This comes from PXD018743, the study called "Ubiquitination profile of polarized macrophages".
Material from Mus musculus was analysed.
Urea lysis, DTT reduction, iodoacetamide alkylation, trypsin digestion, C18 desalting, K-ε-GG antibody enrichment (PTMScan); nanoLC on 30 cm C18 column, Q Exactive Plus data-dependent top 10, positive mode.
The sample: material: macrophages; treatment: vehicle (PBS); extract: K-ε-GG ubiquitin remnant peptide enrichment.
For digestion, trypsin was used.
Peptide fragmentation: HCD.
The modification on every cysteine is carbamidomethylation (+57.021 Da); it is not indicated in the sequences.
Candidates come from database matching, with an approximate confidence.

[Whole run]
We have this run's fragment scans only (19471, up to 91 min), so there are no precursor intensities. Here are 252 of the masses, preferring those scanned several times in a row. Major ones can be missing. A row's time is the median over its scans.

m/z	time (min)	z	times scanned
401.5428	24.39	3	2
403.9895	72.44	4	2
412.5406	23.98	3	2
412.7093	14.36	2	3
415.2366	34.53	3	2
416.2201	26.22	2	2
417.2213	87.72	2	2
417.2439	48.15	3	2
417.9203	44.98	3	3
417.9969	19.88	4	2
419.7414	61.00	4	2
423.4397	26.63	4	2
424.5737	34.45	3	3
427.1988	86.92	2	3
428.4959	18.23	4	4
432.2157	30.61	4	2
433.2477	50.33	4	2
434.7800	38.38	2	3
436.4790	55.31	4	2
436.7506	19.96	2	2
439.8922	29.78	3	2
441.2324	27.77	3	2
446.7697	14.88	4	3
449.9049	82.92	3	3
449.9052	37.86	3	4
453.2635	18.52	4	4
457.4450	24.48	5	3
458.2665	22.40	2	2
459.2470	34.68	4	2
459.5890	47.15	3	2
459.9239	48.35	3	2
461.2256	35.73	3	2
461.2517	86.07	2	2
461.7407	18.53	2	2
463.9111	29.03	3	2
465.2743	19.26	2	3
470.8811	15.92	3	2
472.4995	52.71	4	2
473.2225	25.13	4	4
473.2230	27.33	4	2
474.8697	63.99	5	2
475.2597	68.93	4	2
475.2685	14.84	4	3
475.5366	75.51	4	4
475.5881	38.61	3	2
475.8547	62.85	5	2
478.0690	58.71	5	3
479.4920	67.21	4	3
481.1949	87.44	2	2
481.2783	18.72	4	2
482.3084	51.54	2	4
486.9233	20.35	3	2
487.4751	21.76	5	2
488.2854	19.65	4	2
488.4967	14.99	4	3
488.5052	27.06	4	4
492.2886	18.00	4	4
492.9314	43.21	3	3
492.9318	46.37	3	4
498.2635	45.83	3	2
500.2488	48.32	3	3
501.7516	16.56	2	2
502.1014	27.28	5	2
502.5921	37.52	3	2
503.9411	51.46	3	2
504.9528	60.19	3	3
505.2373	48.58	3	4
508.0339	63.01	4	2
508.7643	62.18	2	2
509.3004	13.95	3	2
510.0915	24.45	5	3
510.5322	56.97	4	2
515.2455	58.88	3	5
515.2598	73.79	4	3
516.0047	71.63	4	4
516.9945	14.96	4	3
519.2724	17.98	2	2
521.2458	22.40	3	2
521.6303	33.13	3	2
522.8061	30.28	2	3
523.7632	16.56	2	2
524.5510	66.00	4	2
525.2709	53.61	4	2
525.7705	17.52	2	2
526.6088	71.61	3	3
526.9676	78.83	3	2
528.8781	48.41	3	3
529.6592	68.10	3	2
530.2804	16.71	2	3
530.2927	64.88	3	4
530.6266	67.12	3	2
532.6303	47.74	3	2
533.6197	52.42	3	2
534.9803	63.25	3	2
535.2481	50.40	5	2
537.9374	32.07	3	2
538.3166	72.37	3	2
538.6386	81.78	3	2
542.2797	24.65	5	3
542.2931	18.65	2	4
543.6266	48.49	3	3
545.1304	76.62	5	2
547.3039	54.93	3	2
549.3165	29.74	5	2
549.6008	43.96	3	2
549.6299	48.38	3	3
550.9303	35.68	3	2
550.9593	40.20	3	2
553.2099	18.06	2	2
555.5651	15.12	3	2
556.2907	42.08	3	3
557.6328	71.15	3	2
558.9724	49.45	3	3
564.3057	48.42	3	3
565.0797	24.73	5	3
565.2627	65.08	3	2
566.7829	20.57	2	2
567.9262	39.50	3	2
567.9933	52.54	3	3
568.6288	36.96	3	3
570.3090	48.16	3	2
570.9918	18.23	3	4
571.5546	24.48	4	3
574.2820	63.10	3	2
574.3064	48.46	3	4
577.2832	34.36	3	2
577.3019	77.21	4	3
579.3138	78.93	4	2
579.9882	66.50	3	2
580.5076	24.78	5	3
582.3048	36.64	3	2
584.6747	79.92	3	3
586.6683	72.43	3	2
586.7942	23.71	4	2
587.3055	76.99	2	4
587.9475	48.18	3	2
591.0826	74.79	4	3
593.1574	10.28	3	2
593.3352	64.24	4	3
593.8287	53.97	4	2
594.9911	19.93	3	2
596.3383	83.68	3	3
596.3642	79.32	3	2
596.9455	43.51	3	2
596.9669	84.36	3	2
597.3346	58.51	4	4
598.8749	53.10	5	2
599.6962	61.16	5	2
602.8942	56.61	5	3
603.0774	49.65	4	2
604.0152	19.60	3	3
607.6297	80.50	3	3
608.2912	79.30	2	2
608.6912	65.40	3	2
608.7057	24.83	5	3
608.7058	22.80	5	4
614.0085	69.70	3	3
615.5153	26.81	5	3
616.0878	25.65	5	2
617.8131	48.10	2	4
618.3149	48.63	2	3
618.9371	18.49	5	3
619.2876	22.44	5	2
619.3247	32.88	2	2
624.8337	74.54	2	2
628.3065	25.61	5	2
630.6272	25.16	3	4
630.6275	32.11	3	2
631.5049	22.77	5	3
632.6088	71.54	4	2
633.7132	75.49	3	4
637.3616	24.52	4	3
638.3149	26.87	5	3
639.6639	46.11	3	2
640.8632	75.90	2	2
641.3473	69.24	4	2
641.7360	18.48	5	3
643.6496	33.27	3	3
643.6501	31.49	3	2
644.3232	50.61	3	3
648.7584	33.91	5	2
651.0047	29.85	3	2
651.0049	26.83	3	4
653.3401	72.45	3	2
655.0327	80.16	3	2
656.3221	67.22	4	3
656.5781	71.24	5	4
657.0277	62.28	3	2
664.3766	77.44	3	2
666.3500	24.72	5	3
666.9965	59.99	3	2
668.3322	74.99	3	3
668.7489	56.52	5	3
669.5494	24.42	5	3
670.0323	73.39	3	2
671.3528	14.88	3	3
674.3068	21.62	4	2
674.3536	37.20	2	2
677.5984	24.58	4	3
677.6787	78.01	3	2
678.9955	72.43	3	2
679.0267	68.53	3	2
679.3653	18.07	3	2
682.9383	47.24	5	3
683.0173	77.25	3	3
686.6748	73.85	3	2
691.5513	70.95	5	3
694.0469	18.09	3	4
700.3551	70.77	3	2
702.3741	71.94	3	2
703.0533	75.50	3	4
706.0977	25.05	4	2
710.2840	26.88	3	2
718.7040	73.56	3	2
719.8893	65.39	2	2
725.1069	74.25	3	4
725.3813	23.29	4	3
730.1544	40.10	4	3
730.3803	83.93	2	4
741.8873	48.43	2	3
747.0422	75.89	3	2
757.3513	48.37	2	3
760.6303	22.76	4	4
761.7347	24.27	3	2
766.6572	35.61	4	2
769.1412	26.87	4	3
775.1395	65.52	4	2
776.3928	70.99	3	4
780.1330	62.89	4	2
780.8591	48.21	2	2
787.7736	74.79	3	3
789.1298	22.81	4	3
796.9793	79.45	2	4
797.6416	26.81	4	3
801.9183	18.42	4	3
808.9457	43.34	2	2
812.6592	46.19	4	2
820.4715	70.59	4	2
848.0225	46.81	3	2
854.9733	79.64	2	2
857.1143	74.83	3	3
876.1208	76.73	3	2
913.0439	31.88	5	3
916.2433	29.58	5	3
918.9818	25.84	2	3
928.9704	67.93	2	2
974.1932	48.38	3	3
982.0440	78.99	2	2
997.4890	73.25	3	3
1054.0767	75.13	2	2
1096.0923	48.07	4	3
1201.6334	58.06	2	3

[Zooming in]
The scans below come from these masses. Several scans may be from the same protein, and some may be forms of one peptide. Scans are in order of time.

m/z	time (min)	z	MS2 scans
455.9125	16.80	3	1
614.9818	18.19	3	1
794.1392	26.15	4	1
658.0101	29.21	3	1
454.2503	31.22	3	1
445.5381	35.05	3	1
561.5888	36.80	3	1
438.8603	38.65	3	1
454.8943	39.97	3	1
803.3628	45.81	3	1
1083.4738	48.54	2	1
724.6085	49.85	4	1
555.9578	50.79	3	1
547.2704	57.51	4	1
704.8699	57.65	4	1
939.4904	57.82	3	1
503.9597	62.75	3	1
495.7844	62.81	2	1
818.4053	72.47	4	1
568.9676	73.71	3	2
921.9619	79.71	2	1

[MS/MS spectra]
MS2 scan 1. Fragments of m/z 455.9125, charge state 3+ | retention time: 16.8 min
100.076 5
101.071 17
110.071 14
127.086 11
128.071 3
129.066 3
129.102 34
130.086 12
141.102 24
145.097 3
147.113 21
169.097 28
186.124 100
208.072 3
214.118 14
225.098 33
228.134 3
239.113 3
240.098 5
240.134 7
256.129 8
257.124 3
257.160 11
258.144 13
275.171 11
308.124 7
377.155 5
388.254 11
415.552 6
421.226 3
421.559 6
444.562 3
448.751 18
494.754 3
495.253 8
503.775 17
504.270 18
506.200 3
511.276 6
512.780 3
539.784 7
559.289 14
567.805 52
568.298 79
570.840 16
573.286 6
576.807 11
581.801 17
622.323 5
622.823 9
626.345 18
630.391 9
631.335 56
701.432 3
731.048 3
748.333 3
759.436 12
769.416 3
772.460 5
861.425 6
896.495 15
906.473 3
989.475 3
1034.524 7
ID: NVQQHEK[+114.0429]IQK
Match confidence: confident
Could also be: n/a
Protein: MKIAA0225 protein (Nup205, Q6ZQG1)
Peak annotations: a2 186.124, y8-NH3(2+) 568.298, y8-H2O(2+) 567.805, y1-H2O 129.102, y1 147.113, y6(2+) 448.751, y7-NH3(2+) 504.270, y9(2+) 626.345, y7-H2O(2+) 503.775, Q immonium 101.071, y6 896.495, b2 214.118, H immonium 110.071, y2-NH3 258.144, y5 759.436, y1-NH3 130.086, y8(2+) 576.807, y3 388.254, y2-H2O 257.160, y2 275.171, y4 630.391, int. VQ 228.134, y7(2+) 512.780, int. QQ 257.124

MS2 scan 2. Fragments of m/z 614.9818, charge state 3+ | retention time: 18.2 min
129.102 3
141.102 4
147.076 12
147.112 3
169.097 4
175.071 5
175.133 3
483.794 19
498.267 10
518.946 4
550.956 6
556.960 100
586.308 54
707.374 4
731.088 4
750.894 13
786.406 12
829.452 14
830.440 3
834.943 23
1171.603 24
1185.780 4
ID: SSPASK[+114.0429]PGSTPSRPSSAK
Match confidence: probable
Could also be: n/a
Protein: Microtubule-associated protein RP/EB family member 2 (Mapre2, Q8R001)
Peak annotations: y16(3+) 556.960, y12(2+) 586.308, y12 1171.603, y16(2+) 834.943, y8 829.452, y14(2+) 750.894, y15(2+) 786.406, a2 147.076, int. PASK[+114.0429] 498.267, b2 175.071, int. PA-CO 141.102, y13(2+) 707.374, int. PA 169.097, y1 147.112, y1-H2O 129.102

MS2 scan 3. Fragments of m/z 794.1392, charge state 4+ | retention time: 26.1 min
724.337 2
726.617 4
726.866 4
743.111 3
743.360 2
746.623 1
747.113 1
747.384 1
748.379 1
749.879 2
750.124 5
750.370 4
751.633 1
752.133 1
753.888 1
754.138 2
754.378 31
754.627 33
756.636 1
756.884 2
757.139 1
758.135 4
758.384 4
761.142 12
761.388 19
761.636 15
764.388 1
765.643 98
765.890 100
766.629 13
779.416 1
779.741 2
ID: unidentified

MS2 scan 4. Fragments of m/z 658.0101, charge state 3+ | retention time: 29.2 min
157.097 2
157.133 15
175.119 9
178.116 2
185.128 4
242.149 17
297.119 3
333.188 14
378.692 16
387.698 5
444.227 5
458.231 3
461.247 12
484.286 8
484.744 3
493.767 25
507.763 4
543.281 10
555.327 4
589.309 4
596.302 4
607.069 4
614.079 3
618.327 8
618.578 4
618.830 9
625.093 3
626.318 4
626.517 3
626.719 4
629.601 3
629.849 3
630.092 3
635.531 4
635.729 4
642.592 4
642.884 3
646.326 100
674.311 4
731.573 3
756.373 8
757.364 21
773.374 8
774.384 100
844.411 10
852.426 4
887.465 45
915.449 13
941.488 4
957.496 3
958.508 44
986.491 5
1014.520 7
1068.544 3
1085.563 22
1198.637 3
ID: IQK[+114.0429]ASSEGVAIQGQQGTR
Match confidence: confident
Could also be: n/a
Protein: MKIAA0225 protein (Nup205, Q6ZQG1)
Peak annotations: y7 774.384, y6 646.326, y8 887.465, y9 958.508, b10 1085.563, y7-NH3 757.364, b2 242.149, y7-H2O(2+) 378.692, int. AI-CO 157.133, y3 333.188, b8 915.449, y4 461.247, b10(2+) 543.281, y1 175.119, y7-H2O 756.373, b3 484.286, b9 1014.520, y7(2+) 387.698, y4-NH3 444.227, y5 589.309, y9-NH3 941.488, int. AI 185.128, b9(2+) 507.763, b4 555.327, b8(2+) 458.231, b10-NH3 1068.544, b11 1198.637, int. GV 157.097

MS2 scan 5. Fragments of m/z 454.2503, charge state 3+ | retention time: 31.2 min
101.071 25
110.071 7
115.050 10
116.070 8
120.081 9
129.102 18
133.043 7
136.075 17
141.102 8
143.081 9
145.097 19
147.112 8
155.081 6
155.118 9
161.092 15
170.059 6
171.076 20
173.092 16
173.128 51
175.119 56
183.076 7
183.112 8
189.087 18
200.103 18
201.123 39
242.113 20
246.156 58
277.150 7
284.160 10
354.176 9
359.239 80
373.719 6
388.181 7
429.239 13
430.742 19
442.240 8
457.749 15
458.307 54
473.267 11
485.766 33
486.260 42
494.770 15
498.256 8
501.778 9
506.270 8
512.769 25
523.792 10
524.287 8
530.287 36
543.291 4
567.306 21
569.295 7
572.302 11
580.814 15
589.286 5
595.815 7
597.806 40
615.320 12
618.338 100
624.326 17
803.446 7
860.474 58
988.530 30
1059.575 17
ID: ISTAQK[+114.0429]CVLAR
Match confidence: confident
Could also be: n/a
Protein: MKIAA0225 protein (Nup205, Q6ZQG1)
Peak annotations: y5 618.338, y3 359.239, y2 246.156, y6 860.474, y1 175.119, y4 458.307, a2 173.128, y7-NH3(2+) 486.260, b2 201.123, y8(2+) 530.287, y7 988.530, Q immonium 101.071, int. ST-H2O 171.076, y6(2+) 430.742, int. TA-CO 145.097, int. AQ 200.103, int. ST 189.087, y10(2+) 624.326, y8 1059.575, int. TA 173.092, y9(2+) 580.814, int. ST-CO 161.092, y7(2+) 494.770, y10-H2O(2+) 615.320, y9-NH3(2+) 572.302, b3-H2O 284.160, int. AQK[+114.0429] 442.240, b2-H2O 183.112, int. STAQ 388.181, C(cam) immonium 133.043, int. TA-H2O 155.081, int. TAQK[+114.0429] 543.291

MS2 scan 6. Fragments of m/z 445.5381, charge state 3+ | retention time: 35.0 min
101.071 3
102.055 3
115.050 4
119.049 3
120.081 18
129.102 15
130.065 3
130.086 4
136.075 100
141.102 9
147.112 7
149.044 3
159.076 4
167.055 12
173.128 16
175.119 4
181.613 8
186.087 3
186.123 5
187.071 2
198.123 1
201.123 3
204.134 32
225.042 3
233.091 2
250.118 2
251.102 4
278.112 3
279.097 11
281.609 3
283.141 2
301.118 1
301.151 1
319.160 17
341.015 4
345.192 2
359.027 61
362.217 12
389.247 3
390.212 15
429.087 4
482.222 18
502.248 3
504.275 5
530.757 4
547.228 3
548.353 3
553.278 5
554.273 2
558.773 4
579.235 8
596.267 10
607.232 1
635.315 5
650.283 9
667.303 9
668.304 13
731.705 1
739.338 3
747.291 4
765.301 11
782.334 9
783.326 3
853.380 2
ID: K[+114.0429]FYDANYDGK
Match confidence: confident
Could also be: n/a
Protein: Microtubule-associated protein RP/EB family member 2 (Mapre2, Q8R001)
Peak annotations: Y immonium 136.075, y2 204.134, y4 482.222, F immonium 120.081, y3 319.160, y1-H2O 129.102, b2 390.212, b4 668.304, a2 362.217, y7-NH3 765.301, int. YD 279.097, y5 596.267, y7 782.334, y6 667.303, y5-NH3 579.235, y1 147.112, b3 553.278, y2-H2O 186.123, y1-NH3 130.086, int. DA-CO 159.076, int. YD-CO 251.102, int. NY 278.112, int. AN 186.087, b5 739.338, int. NY-CO 250.118, b6 853.380, int. DA 187.071, y3-H2O 301.151

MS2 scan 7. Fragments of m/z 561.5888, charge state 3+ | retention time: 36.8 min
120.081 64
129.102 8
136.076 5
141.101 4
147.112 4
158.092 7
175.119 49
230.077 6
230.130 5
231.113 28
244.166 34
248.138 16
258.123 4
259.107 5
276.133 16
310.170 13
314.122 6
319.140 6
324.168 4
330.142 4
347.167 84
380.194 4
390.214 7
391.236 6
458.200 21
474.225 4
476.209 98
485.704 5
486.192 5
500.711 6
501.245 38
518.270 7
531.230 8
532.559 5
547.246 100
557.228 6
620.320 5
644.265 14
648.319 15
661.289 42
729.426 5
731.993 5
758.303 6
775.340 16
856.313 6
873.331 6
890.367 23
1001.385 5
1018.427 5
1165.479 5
ID: QFK[+114.0429]FQDNNAEGDR
Match confidence: confident
Could also be: n/a
Protein: MKIAA0225 protein (Nup205, Q6ZQG1)
Peak annotations: y5 547.246, y4 476.209, y3 347.167, F immonium 120.081, y1 175.119, y6 661.289, b3-NH3 501.245, y8 890.367, y4-H2O 458.200, b2 276.133, y7 775.340, a2 248.138, b4-NH3 648.319, y6-NH3 644.265, b3 518.270, y1-NH3 158.092, int. FK[+114.0429] 390.214, y7-NH3 758.303, y8-NH3 873.331, y9-H2O(2+) 500.711, int. DN 230.077, y9-NH3 1001.385, y10 1165.479, y9 1018.427, b2-NH3 259.107, b4-H2O(2+) 324.168, y3-NH3 330.142, b2-H2O 258.123

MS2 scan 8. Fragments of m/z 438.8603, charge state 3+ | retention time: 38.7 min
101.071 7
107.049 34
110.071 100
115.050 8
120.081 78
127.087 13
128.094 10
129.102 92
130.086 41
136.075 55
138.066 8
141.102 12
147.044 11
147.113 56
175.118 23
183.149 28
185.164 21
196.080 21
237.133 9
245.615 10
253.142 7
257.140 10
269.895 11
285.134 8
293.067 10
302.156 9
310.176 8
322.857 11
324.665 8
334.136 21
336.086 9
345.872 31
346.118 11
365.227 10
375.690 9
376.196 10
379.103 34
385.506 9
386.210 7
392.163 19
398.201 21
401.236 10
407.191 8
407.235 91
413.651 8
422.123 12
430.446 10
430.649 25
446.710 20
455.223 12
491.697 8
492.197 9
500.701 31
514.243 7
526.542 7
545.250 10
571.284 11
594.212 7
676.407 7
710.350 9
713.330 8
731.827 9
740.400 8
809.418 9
ID: no reliable match

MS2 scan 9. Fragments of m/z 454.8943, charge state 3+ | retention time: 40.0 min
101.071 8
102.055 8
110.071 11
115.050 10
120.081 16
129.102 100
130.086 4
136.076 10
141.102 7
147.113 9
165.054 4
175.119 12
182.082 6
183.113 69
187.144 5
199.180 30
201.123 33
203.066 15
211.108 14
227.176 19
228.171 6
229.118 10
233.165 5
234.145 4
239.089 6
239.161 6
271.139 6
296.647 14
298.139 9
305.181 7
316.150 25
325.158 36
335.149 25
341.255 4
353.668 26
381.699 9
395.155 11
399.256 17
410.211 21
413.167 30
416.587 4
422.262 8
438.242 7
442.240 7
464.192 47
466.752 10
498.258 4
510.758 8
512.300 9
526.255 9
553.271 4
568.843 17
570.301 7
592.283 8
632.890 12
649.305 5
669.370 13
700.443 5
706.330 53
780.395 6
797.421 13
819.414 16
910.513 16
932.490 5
ID: EVSDLIK[+114.0429]ECR
Match confidence: confident
Could also be: n/a
Protein: MKIAA0225 protein (Nup205, Q6ZQG1)
Peak annotations: y4 706.330, y3 464.192, a2 201.123, b4-H2O 413.167, y4(2+) 353.668, y2 335.149, b3 316.150, y5(2+) 410.211, y5 819.414, b2-H2O 211.108, y1 175.119, y6(2+) 466.752, b2 229.118, b3-H2O 298.139, b5-H2O 526.255, a1 102.055, y6 932.490

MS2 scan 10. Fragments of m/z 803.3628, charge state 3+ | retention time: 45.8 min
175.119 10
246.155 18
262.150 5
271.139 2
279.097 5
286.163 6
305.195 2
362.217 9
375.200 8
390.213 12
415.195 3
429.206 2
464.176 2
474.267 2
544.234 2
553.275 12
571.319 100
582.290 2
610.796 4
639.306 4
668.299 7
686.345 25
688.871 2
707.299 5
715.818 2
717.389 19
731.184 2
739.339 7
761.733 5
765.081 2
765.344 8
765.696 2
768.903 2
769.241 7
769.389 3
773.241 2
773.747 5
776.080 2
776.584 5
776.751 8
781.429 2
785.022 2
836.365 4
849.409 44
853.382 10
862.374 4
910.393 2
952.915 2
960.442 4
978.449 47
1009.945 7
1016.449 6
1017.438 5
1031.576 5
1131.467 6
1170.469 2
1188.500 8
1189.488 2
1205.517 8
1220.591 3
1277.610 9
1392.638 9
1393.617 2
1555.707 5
Compared with scan 6, this peptide measures about 1073.47 Da heavier. The peaks in common include scan 6's b2, b3, b4, b5 and b6. Shifted by that mass: scan 6's y1 to 1220.591 (y9 here), y2 to 1277.610 (y10 here), y3 to 1392.638 (y11 here), y4 to 1555.707 (y12 here).
ID: K[+114.0429]FYDANYDGK[+114.0429]EYDPVEAR
Match confidence: probable
Could also be: n/a
Protein: Microtubule-associated protein RP/EB family member 2 (Mapre2, Q8R001)
Peak annotations: y5 571.319, y8 978.449, y7 849.409, y6 686.345, y2 246.155, b3 553.275, b2 390.213, b6 853.382, y1 175.119, a2 362.217, y11 1392.638, y10 1277.610, y3 375.200, b9 1188.500, b4 668.299, y16(2+) 1009.945, b5 739.339, b7 1016.449, y5(2+) 286.163, b8 1131.467, b10-NH3(2+) 707.299, b15(2+) 1017.438, int. YD 279.097, y12 1555.707, y9(2+) 610.796, b6-NH3 836.365, y10(2+) 639.306, y14-NH3(2+) 862.374, y8-H2O 960.442, int. DGK[+114.0429] 415.195, y9 1220.591, int. GK[+114.0429]E 429.206, b9-H2O 1170.469, int. YDAN 464.176, b10(2+) 715.818, y4 474.267, int. DGK[+114.0429]E 544.234

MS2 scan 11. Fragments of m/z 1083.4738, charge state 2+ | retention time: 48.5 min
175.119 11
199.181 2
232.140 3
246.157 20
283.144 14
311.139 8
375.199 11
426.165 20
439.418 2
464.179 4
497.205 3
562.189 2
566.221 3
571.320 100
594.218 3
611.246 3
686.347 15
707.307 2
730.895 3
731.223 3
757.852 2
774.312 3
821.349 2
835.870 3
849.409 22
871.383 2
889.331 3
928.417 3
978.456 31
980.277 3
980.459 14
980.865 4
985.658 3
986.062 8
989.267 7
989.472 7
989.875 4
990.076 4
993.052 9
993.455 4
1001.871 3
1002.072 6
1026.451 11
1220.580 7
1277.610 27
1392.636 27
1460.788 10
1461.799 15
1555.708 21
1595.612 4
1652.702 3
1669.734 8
Against scan 10, the neutral mass is about 242.13 Da lighter. The peaks in common include that scan's y5, y6, y7, y8, y9, y10, y11 and y12. Moved by the same mass: that scan's b3 to 311.139 (b2 here), b4 to 426.165 (b3 here), b5 to 497.205 (b4 here), b6 to 611.246 (b5 here), b7 to 774.312 (b6 here).
ID: FYDANYDGK[+114.0429]EYDPVEAR
Match confidence: confident
Could also be: n/a
Protein: Microtubule-associated protein RP/EB family member 2 (Mapre2, Q8R001)
Peak annotations: y5 571.320, y8 978.456, y10 1277.610, y11 1392.636, y7 849.409, y12 1555.708, y2 246.157, b3 426.165, y6 686.347, a2 283.144, y1 175.119, y3 375.199, b2 311.139, y13 1669.734, y9 1220.580, int. YDAN 464.179, b12 1595.612, y13-NH3 1652.702, b5-NH3 594.218, b6 774.312, b5 611.246, y15(2+) 928.417, b4 497.205, b7 889.331

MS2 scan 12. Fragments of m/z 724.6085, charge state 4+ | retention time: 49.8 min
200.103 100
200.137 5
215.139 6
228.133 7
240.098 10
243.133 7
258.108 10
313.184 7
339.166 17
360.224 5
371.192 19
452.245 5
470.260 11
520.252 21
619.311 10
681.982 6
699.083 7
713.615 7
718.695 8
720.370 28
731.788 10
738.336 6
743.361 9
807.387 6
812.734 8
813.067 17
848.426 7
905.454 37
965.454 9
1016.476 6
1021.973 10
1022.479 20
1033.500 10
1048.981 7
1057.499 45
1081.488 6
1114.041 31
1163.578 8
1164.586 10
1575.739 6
ID: AQIEQVIANCEHK[+114.0429]NLQGQTVCNVK
Match confidence: confident
Could also be: n/a
Protein: MKIAA0225 protein (Nup205, Q6ZQG1)
Peak annotations: b2 200.103, y17(2+) 1057.499, y8 905.454, y18(2+) 1114.041, y6 720.370, y4 520.252, y16(2+) M+1 1022.479, int. QIE 371.192, int. IEQV 470.260, y5 619.311, y9 1033.500, int. EQ 258.108, y16(2+) 1021.973, int. EQ-H2O 240.098, y19(2+) 1163.578, int. IE 243.133, y7 848.426, y17-NH3(2+) 1048.981, int. QV 228.133, b3 313.184, y9-NH3 1016.476, int. IE-CO 215.139, y3 360.224, int. QV-CO 200.137

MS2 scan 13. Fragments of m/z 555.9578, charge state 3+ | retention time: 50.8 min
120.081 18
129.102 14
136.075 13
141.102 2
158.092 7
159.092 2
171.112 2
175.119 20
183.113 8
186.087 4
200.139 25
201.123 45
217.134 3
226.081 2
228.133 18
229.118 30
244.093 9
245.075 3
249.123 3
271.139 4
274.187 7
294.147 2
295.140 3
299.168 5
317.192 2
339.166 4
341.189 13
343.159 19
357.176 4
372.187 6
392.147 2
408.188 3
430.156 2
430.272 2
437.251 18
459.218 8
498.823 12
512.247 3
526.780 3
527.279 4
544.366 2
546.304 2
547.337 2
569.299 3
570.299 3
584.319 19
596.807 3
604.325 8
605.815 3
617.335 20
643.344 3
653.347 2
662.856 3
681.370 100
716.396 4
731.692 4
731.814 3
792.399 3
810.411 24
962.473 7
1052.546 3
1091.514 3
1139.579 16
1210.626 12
ID: no peptide assigned

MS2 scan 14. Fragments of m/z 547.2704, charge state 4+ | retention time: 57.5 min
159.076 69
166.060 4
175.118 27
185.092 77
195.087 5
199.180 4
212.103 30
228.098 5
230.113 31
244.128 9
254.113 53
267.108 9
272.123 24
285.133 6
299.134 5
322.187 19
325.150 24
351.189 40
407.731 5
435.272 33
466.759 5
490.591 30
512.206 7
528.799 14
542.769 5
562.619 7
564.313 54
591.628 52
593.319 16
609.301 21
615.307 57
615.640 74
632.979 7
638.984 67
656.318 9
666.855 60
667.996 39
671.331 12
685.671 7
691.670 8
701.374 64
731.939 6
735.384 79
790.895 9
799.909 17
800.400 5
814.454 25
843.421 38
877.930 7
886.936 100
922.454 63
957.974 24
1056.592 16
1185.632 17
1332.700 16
ID: [+42.0106]-AASAASSEHFEK[+114.0429]LHEIFR
Match confidence: confident
Could also be: n/a
Protein: Vesicle transport through interaction with t-SNAREs homolog 1B (Vti1b, Q9Z2P7)
Peak annotations: y13(2+) 886.936, y10(2+) 735.384, b2 185.092, y14(3+) M+1 615.640, int. AS 159.076, y15(3+) 638.984, y5 701.374, y14(2+) 922.454, y9(2+) 666.855, y14(3+) 615.307, y4 564.313, b3-H2O 254.113, y13(3+) 591.628, y5(2+) 351.189, y16(3+) 667.996, y12(2+) 843.421, y3 435.272, int. ASA 230.113, int. ASA-H2O 212.103, y10(3+) 490.591, y1 175.118, y6 814.454, b4-H2O 325.150, y15(2+) 957.974, b3 272.123, y2 322.187, y8 1185.632, y11(2+) 799.909, y8(2+) 593.319, y9 1332.700, y7 1056.592, y7(2+) 528.799, y11-H2O(2+) 790.895, int. EH 267.108, a3 244.128, int. HFEK[+114.0429] 656.318, y17(3+) 691.670, y13-H2O(2+) 877.930, y12(3+) 562.619, int. HF 285.133, precursor-H2O(4+) 542.769, y6(2+) 407.731

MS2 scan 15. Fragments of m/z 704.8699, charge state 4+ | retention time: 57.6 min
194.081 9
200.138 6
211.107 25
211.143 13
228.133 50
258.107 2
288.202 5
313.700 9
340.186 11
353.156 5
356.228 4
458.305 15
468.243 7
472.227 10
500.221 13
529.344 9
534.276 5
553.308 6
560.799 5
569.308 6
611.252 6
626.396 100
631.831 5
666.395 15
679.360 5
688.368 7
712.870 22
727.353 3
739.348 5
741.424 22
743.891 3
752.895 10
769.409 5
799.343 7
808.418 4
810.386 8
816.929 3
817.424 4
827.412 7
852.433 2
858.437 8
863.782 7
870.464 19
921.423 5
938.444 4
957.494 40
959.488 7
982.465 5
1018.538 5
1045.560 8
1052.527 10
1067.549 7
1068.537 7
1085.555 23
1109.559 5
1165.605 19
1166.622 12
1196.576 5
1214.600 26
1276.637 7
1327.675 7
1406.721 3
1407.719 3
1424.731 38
ID: VQFSQHPAAAK[+114.0429]LPLEQSEDPAGLIR
Match confidence: confident
Could also be: n/a
Protein: Peptide-N(4)-(N-acetyl-beta-glucosaminyl)asparagine amidase (Ngly1, Q9JI78)
Peak annotations: y6 626.396, b2 228.133, y9 957.494, y13 1424.731, y11 1214.600, b2-NH3 211.107, y10 1085.555, y13(2+) 712.870, y7 741.424, y8 870.464, int. PAAAK[+114.0429]L 666.395, y4 458.305, int. LP 211.143, int. FSQH 500.221, int. PLE 340.186, y6(2+) 313.700, y5 529.344, y19(2+) 1045.560, y10-NH3 1068.537, y12 1327.675, int. PLEQ 468.243, y10-H2O 1067.549, y23(3+) 863.782, int. PAAAK[+114.0429] 553.308, a2 200.138, y11-H2O 1196.576, y10-H2O(2+) 534.276, y14(2+) 769.409, y2 288.202, int. SQH 353.156, int. K[+114.0429]L 356.228, y13-NH3 1407.719, b6 727.353, y13-H2O 1406.721, int. EQ 258.107

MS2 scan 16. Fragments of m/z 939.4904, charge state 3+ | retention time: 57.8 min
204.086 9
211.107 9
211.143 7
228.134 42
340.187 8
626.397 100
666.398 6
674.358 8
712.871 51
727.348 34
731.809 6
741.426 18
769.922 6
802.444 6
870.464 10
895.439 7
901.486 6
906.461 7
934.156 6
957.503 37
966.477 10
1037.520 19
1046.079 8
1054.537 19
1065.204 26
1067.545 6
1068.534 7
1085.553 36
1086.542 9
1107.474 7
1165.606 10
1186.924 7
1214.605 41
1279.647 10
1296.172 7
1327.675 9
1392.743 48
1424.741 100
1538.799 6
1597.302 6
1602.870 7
The same neutral mass as scan 15, at another charge and at about the same time. The peaks in common include scan 15's y7, y8, y9, y10, y11, y12, y13 and y13(2+).
ID: VQFSQHPAAAK[+114.0429]LPLEQSEDPAGLIR
Match confidence: confident
Could also be: n/a
Protein: Peptide-N(4)-(N-acetyl-beta-glucosaminyl)asparagine amidase (Ngly1, Q9JI78)
Peak annotations: y6 626.397, y13 1424.741, y13(2+) 712.871, b12 1392.743, b2 228.134, y11 1214.605, y9 957.503, y10 1085.553, b6 727.348, b10 1037.520, y7 741.426, b11 1279.647, y8 870.464, b9 966.477, b2-NH3 211.107, y12 1327.675, int. PLE 340.187, int. LP 211.143, y10-NH3 1068.534, b8 895.439, b14 1602.870, y10-H2O 1067.545

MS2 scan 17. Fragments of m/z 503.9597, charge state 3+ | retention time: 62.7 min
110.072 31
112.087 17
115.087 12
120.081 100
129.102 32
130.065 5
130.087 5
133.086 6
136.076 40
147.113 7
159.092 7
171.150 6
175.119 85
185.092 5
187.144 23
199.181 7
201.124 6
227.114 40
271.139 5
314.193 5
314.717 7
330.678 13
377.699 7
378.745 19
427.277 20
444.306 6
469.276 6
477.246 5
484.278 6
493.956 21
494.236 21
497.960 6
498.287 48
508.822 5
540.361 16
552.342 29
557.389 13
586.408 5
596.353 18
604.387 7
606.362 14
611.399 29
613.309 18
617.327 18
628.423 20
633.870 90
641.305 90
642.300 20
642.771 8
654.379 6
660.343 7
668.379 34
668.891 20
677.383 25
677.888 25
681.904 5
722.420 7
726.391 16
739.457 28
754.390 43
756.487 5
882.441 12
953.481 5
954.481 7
ID: SRYSFIQALIRR
Match confidence: confident
Could also be: n/a
Protein: MKIAA0225 protein (Nup205, Q6ZQG1)
Peak annotations: F immonium 120.081, b5 641.305, y10(2+) 633.870, y1 175.119, precursor-NH3(3+) 498.287, b6 754.390, Y immonium 136.076, b2-NH3 227.114, b11(2+) 668.379, y5-NH3 611.399, y9(2+) 552.342, y6-NH3 739.457, b4 494.236, y3-NH3 427.277, y5 628.423, y6(2+) 378.745, a5 613.309, R-NH3 immonium 112.087, y4-NH3 540.361, a6 726.391, y4 557.389, b7 882.441, y5(2+) 314.717, b6(2+) 377.699, y3 444.306, precursor-H2O(3+) 497.960, y8(2+) 508.822, y2-NH3 314.193, y6 756.487, b8 953.481, b8(2+) 477.246

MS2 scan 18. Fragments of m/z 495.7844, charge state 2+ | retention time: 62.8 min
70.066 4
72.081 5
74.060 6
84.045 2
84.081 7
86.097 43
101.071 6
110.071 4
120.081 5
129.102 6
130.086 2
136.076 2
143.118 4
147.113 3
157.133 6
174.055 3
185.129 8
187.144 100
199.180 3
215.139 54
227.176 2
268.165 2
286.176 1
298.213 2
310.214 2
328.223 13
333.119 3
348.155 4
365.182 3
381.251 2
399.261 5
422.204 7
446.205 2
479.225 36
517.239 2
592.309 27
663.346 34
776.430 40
ID: no confident match

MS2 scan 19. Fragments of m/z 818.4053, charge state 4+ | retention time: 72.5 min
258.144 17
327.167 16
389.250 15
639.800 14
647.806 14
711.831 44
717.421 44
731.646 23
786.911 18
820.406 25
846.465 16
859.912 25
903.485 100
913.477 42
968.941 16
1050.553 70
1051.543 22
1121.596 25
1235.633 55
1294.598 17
ID: SGLSQVNQHDIDQLQSDAVNAFGESLQK[+114.0429]K
Match confidence: probable
Could also be: n/a
Protein: MKIAA0225 protein (Nup205, Q6ZQG1)
Peak annotations: y7 903.485, y8 1050.553, y10 1235.633, y5 717.421, b13(2+) 711.831, y9 1121.596, y15-NH3(2+) 859.912, b3 258.144, b12 1294.598, y6 846.465, b4-H2O 327.167, b18(2+) 968.941, y2 389.250, b12(2+) 647.806

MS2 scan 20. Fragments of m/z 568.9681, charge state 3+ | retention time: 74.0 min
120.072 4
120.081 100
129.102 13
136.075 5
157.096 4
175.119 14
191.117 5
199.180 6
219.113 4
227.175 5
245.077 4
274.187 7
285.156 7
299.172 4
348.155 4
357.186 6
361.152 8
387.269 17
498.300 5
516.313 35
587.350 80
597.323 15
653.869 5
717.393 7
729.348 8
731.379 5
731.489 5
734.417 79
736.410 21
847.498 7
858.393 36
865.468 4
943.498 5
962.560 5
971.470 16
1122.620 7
ID: NK[+114.0429]ASVDELFAEIVR
Match confidence: confident
Could also be: n/a
Protein: Ras-related protein Rap-2b (Rap2b, P61226)
Peak annotations: F immonium 120.081, y5 587.350, y6 734.417, b7 858.393, y4 516.313, y3 387.269, b8 971.470, y1 175.119, b6 729.348, y6-NH3 717.393, y2 274.187, y7 847.498, b2 357.186, y4-H2O 498.300, int. FA-CO 191.117, int. DE 245.077, int. FAE 348.155, int. FA 219.113

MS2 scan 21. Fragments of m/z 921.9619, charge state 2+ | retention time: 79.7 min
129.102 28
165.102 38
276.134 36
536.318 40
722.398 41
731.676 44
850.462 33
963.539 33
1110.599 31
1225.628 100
ID: FQDNLDFIQWFK[+114.0429]K
Match confidence: confident
Could also be: n/a
Protein: Microtubule-associated protein RP/EB family member 2 (Mapre2, Q8R001)
Peak annotations: y8 1225.628, y4 722.398, y3 536.318, b2 276.134, y5 850.462, y6 963.539, y7 1110.599, y1-H2O 129.102

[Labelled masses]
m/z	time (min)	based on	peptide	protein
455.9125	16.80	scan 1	NVQQHEK[+114.0429]IQK	Nup205
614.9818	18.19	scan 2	SSPASK[+114.0429]PGSTPSRPSSAK	Mapre2
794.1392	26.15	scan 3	unknown	-
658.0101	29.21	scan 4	IQK[+114.0429]ASSEGVAIQGQQGTR	Nup205
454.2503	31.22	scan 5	ISTAQK[+114.0429]CVLAR	Nup205
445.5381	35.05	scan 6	K[+114.0429]FYDANYDGK	Mapre2
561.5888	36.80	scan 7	QFK[+114.0429]FQDNNAEGDR	Nup205
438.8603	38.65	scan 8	unknown	-
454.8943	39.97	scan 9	EVSDLIK[+114.0429]ECR	Nup205
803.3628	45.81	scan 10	K[+114.0429]FYDANYDGK[+114.0429]EYDPVEAR	Mapre2
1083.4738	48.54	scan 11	FYDANYDGK[+114.0429]EYDPVEAR	Mapre2
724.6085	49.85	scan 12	AQIEQVIANCEHK[+114.0429]NLQGQTVCNVK	Nup205
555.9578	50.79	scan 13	unknown	-
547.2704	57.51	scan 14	[+42.0106]-AASAASSEHFEK[+114.0429]LHEIFR	Vti1b
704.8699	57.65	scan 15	VQFSQHPAAAK[+114.0429]LPLEQSEDPAGLIR	Ngly1
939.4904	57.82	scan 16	VQFSQHPAAAK[+114.0429]LPLEQSEDPAGLIR	Ngly1
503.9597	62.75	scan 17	SRYSFIQALIRR	Nup205
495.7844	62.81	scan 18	unknown	-
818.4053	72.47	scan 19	SGLSQVNQHDIDQLQSDAVNAFGESLQK[+114.0429]K	Nup205
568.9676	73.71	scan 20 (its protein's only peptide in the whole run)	NK[+114.0429]ASVDELFAEIVR	Rap2b (rests on one peptide)
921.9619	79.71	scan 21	FQDNLDFIQWFK[+114.0429]K	Mapre2

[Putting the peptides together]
- Scans 1, 4, 5, 7, 9, 12, 17 and 19: 8 peptides of MKIAA0225 protein (Nup205, Q6ZQG1). These scans cover residues 119-143, 275-284, 1266-1289, 1789-1801, 1926-1936, 2005-2033 and 2046-2057 of its 2067 residues.
- Scans 2, 6, 10, 11 and 21: 5 peptides of Microtubule-associated protein RP/EB family member 2 (Mapre2, Q8R001). These scans cover residues 143-172 and 207-224 of its 326 residues.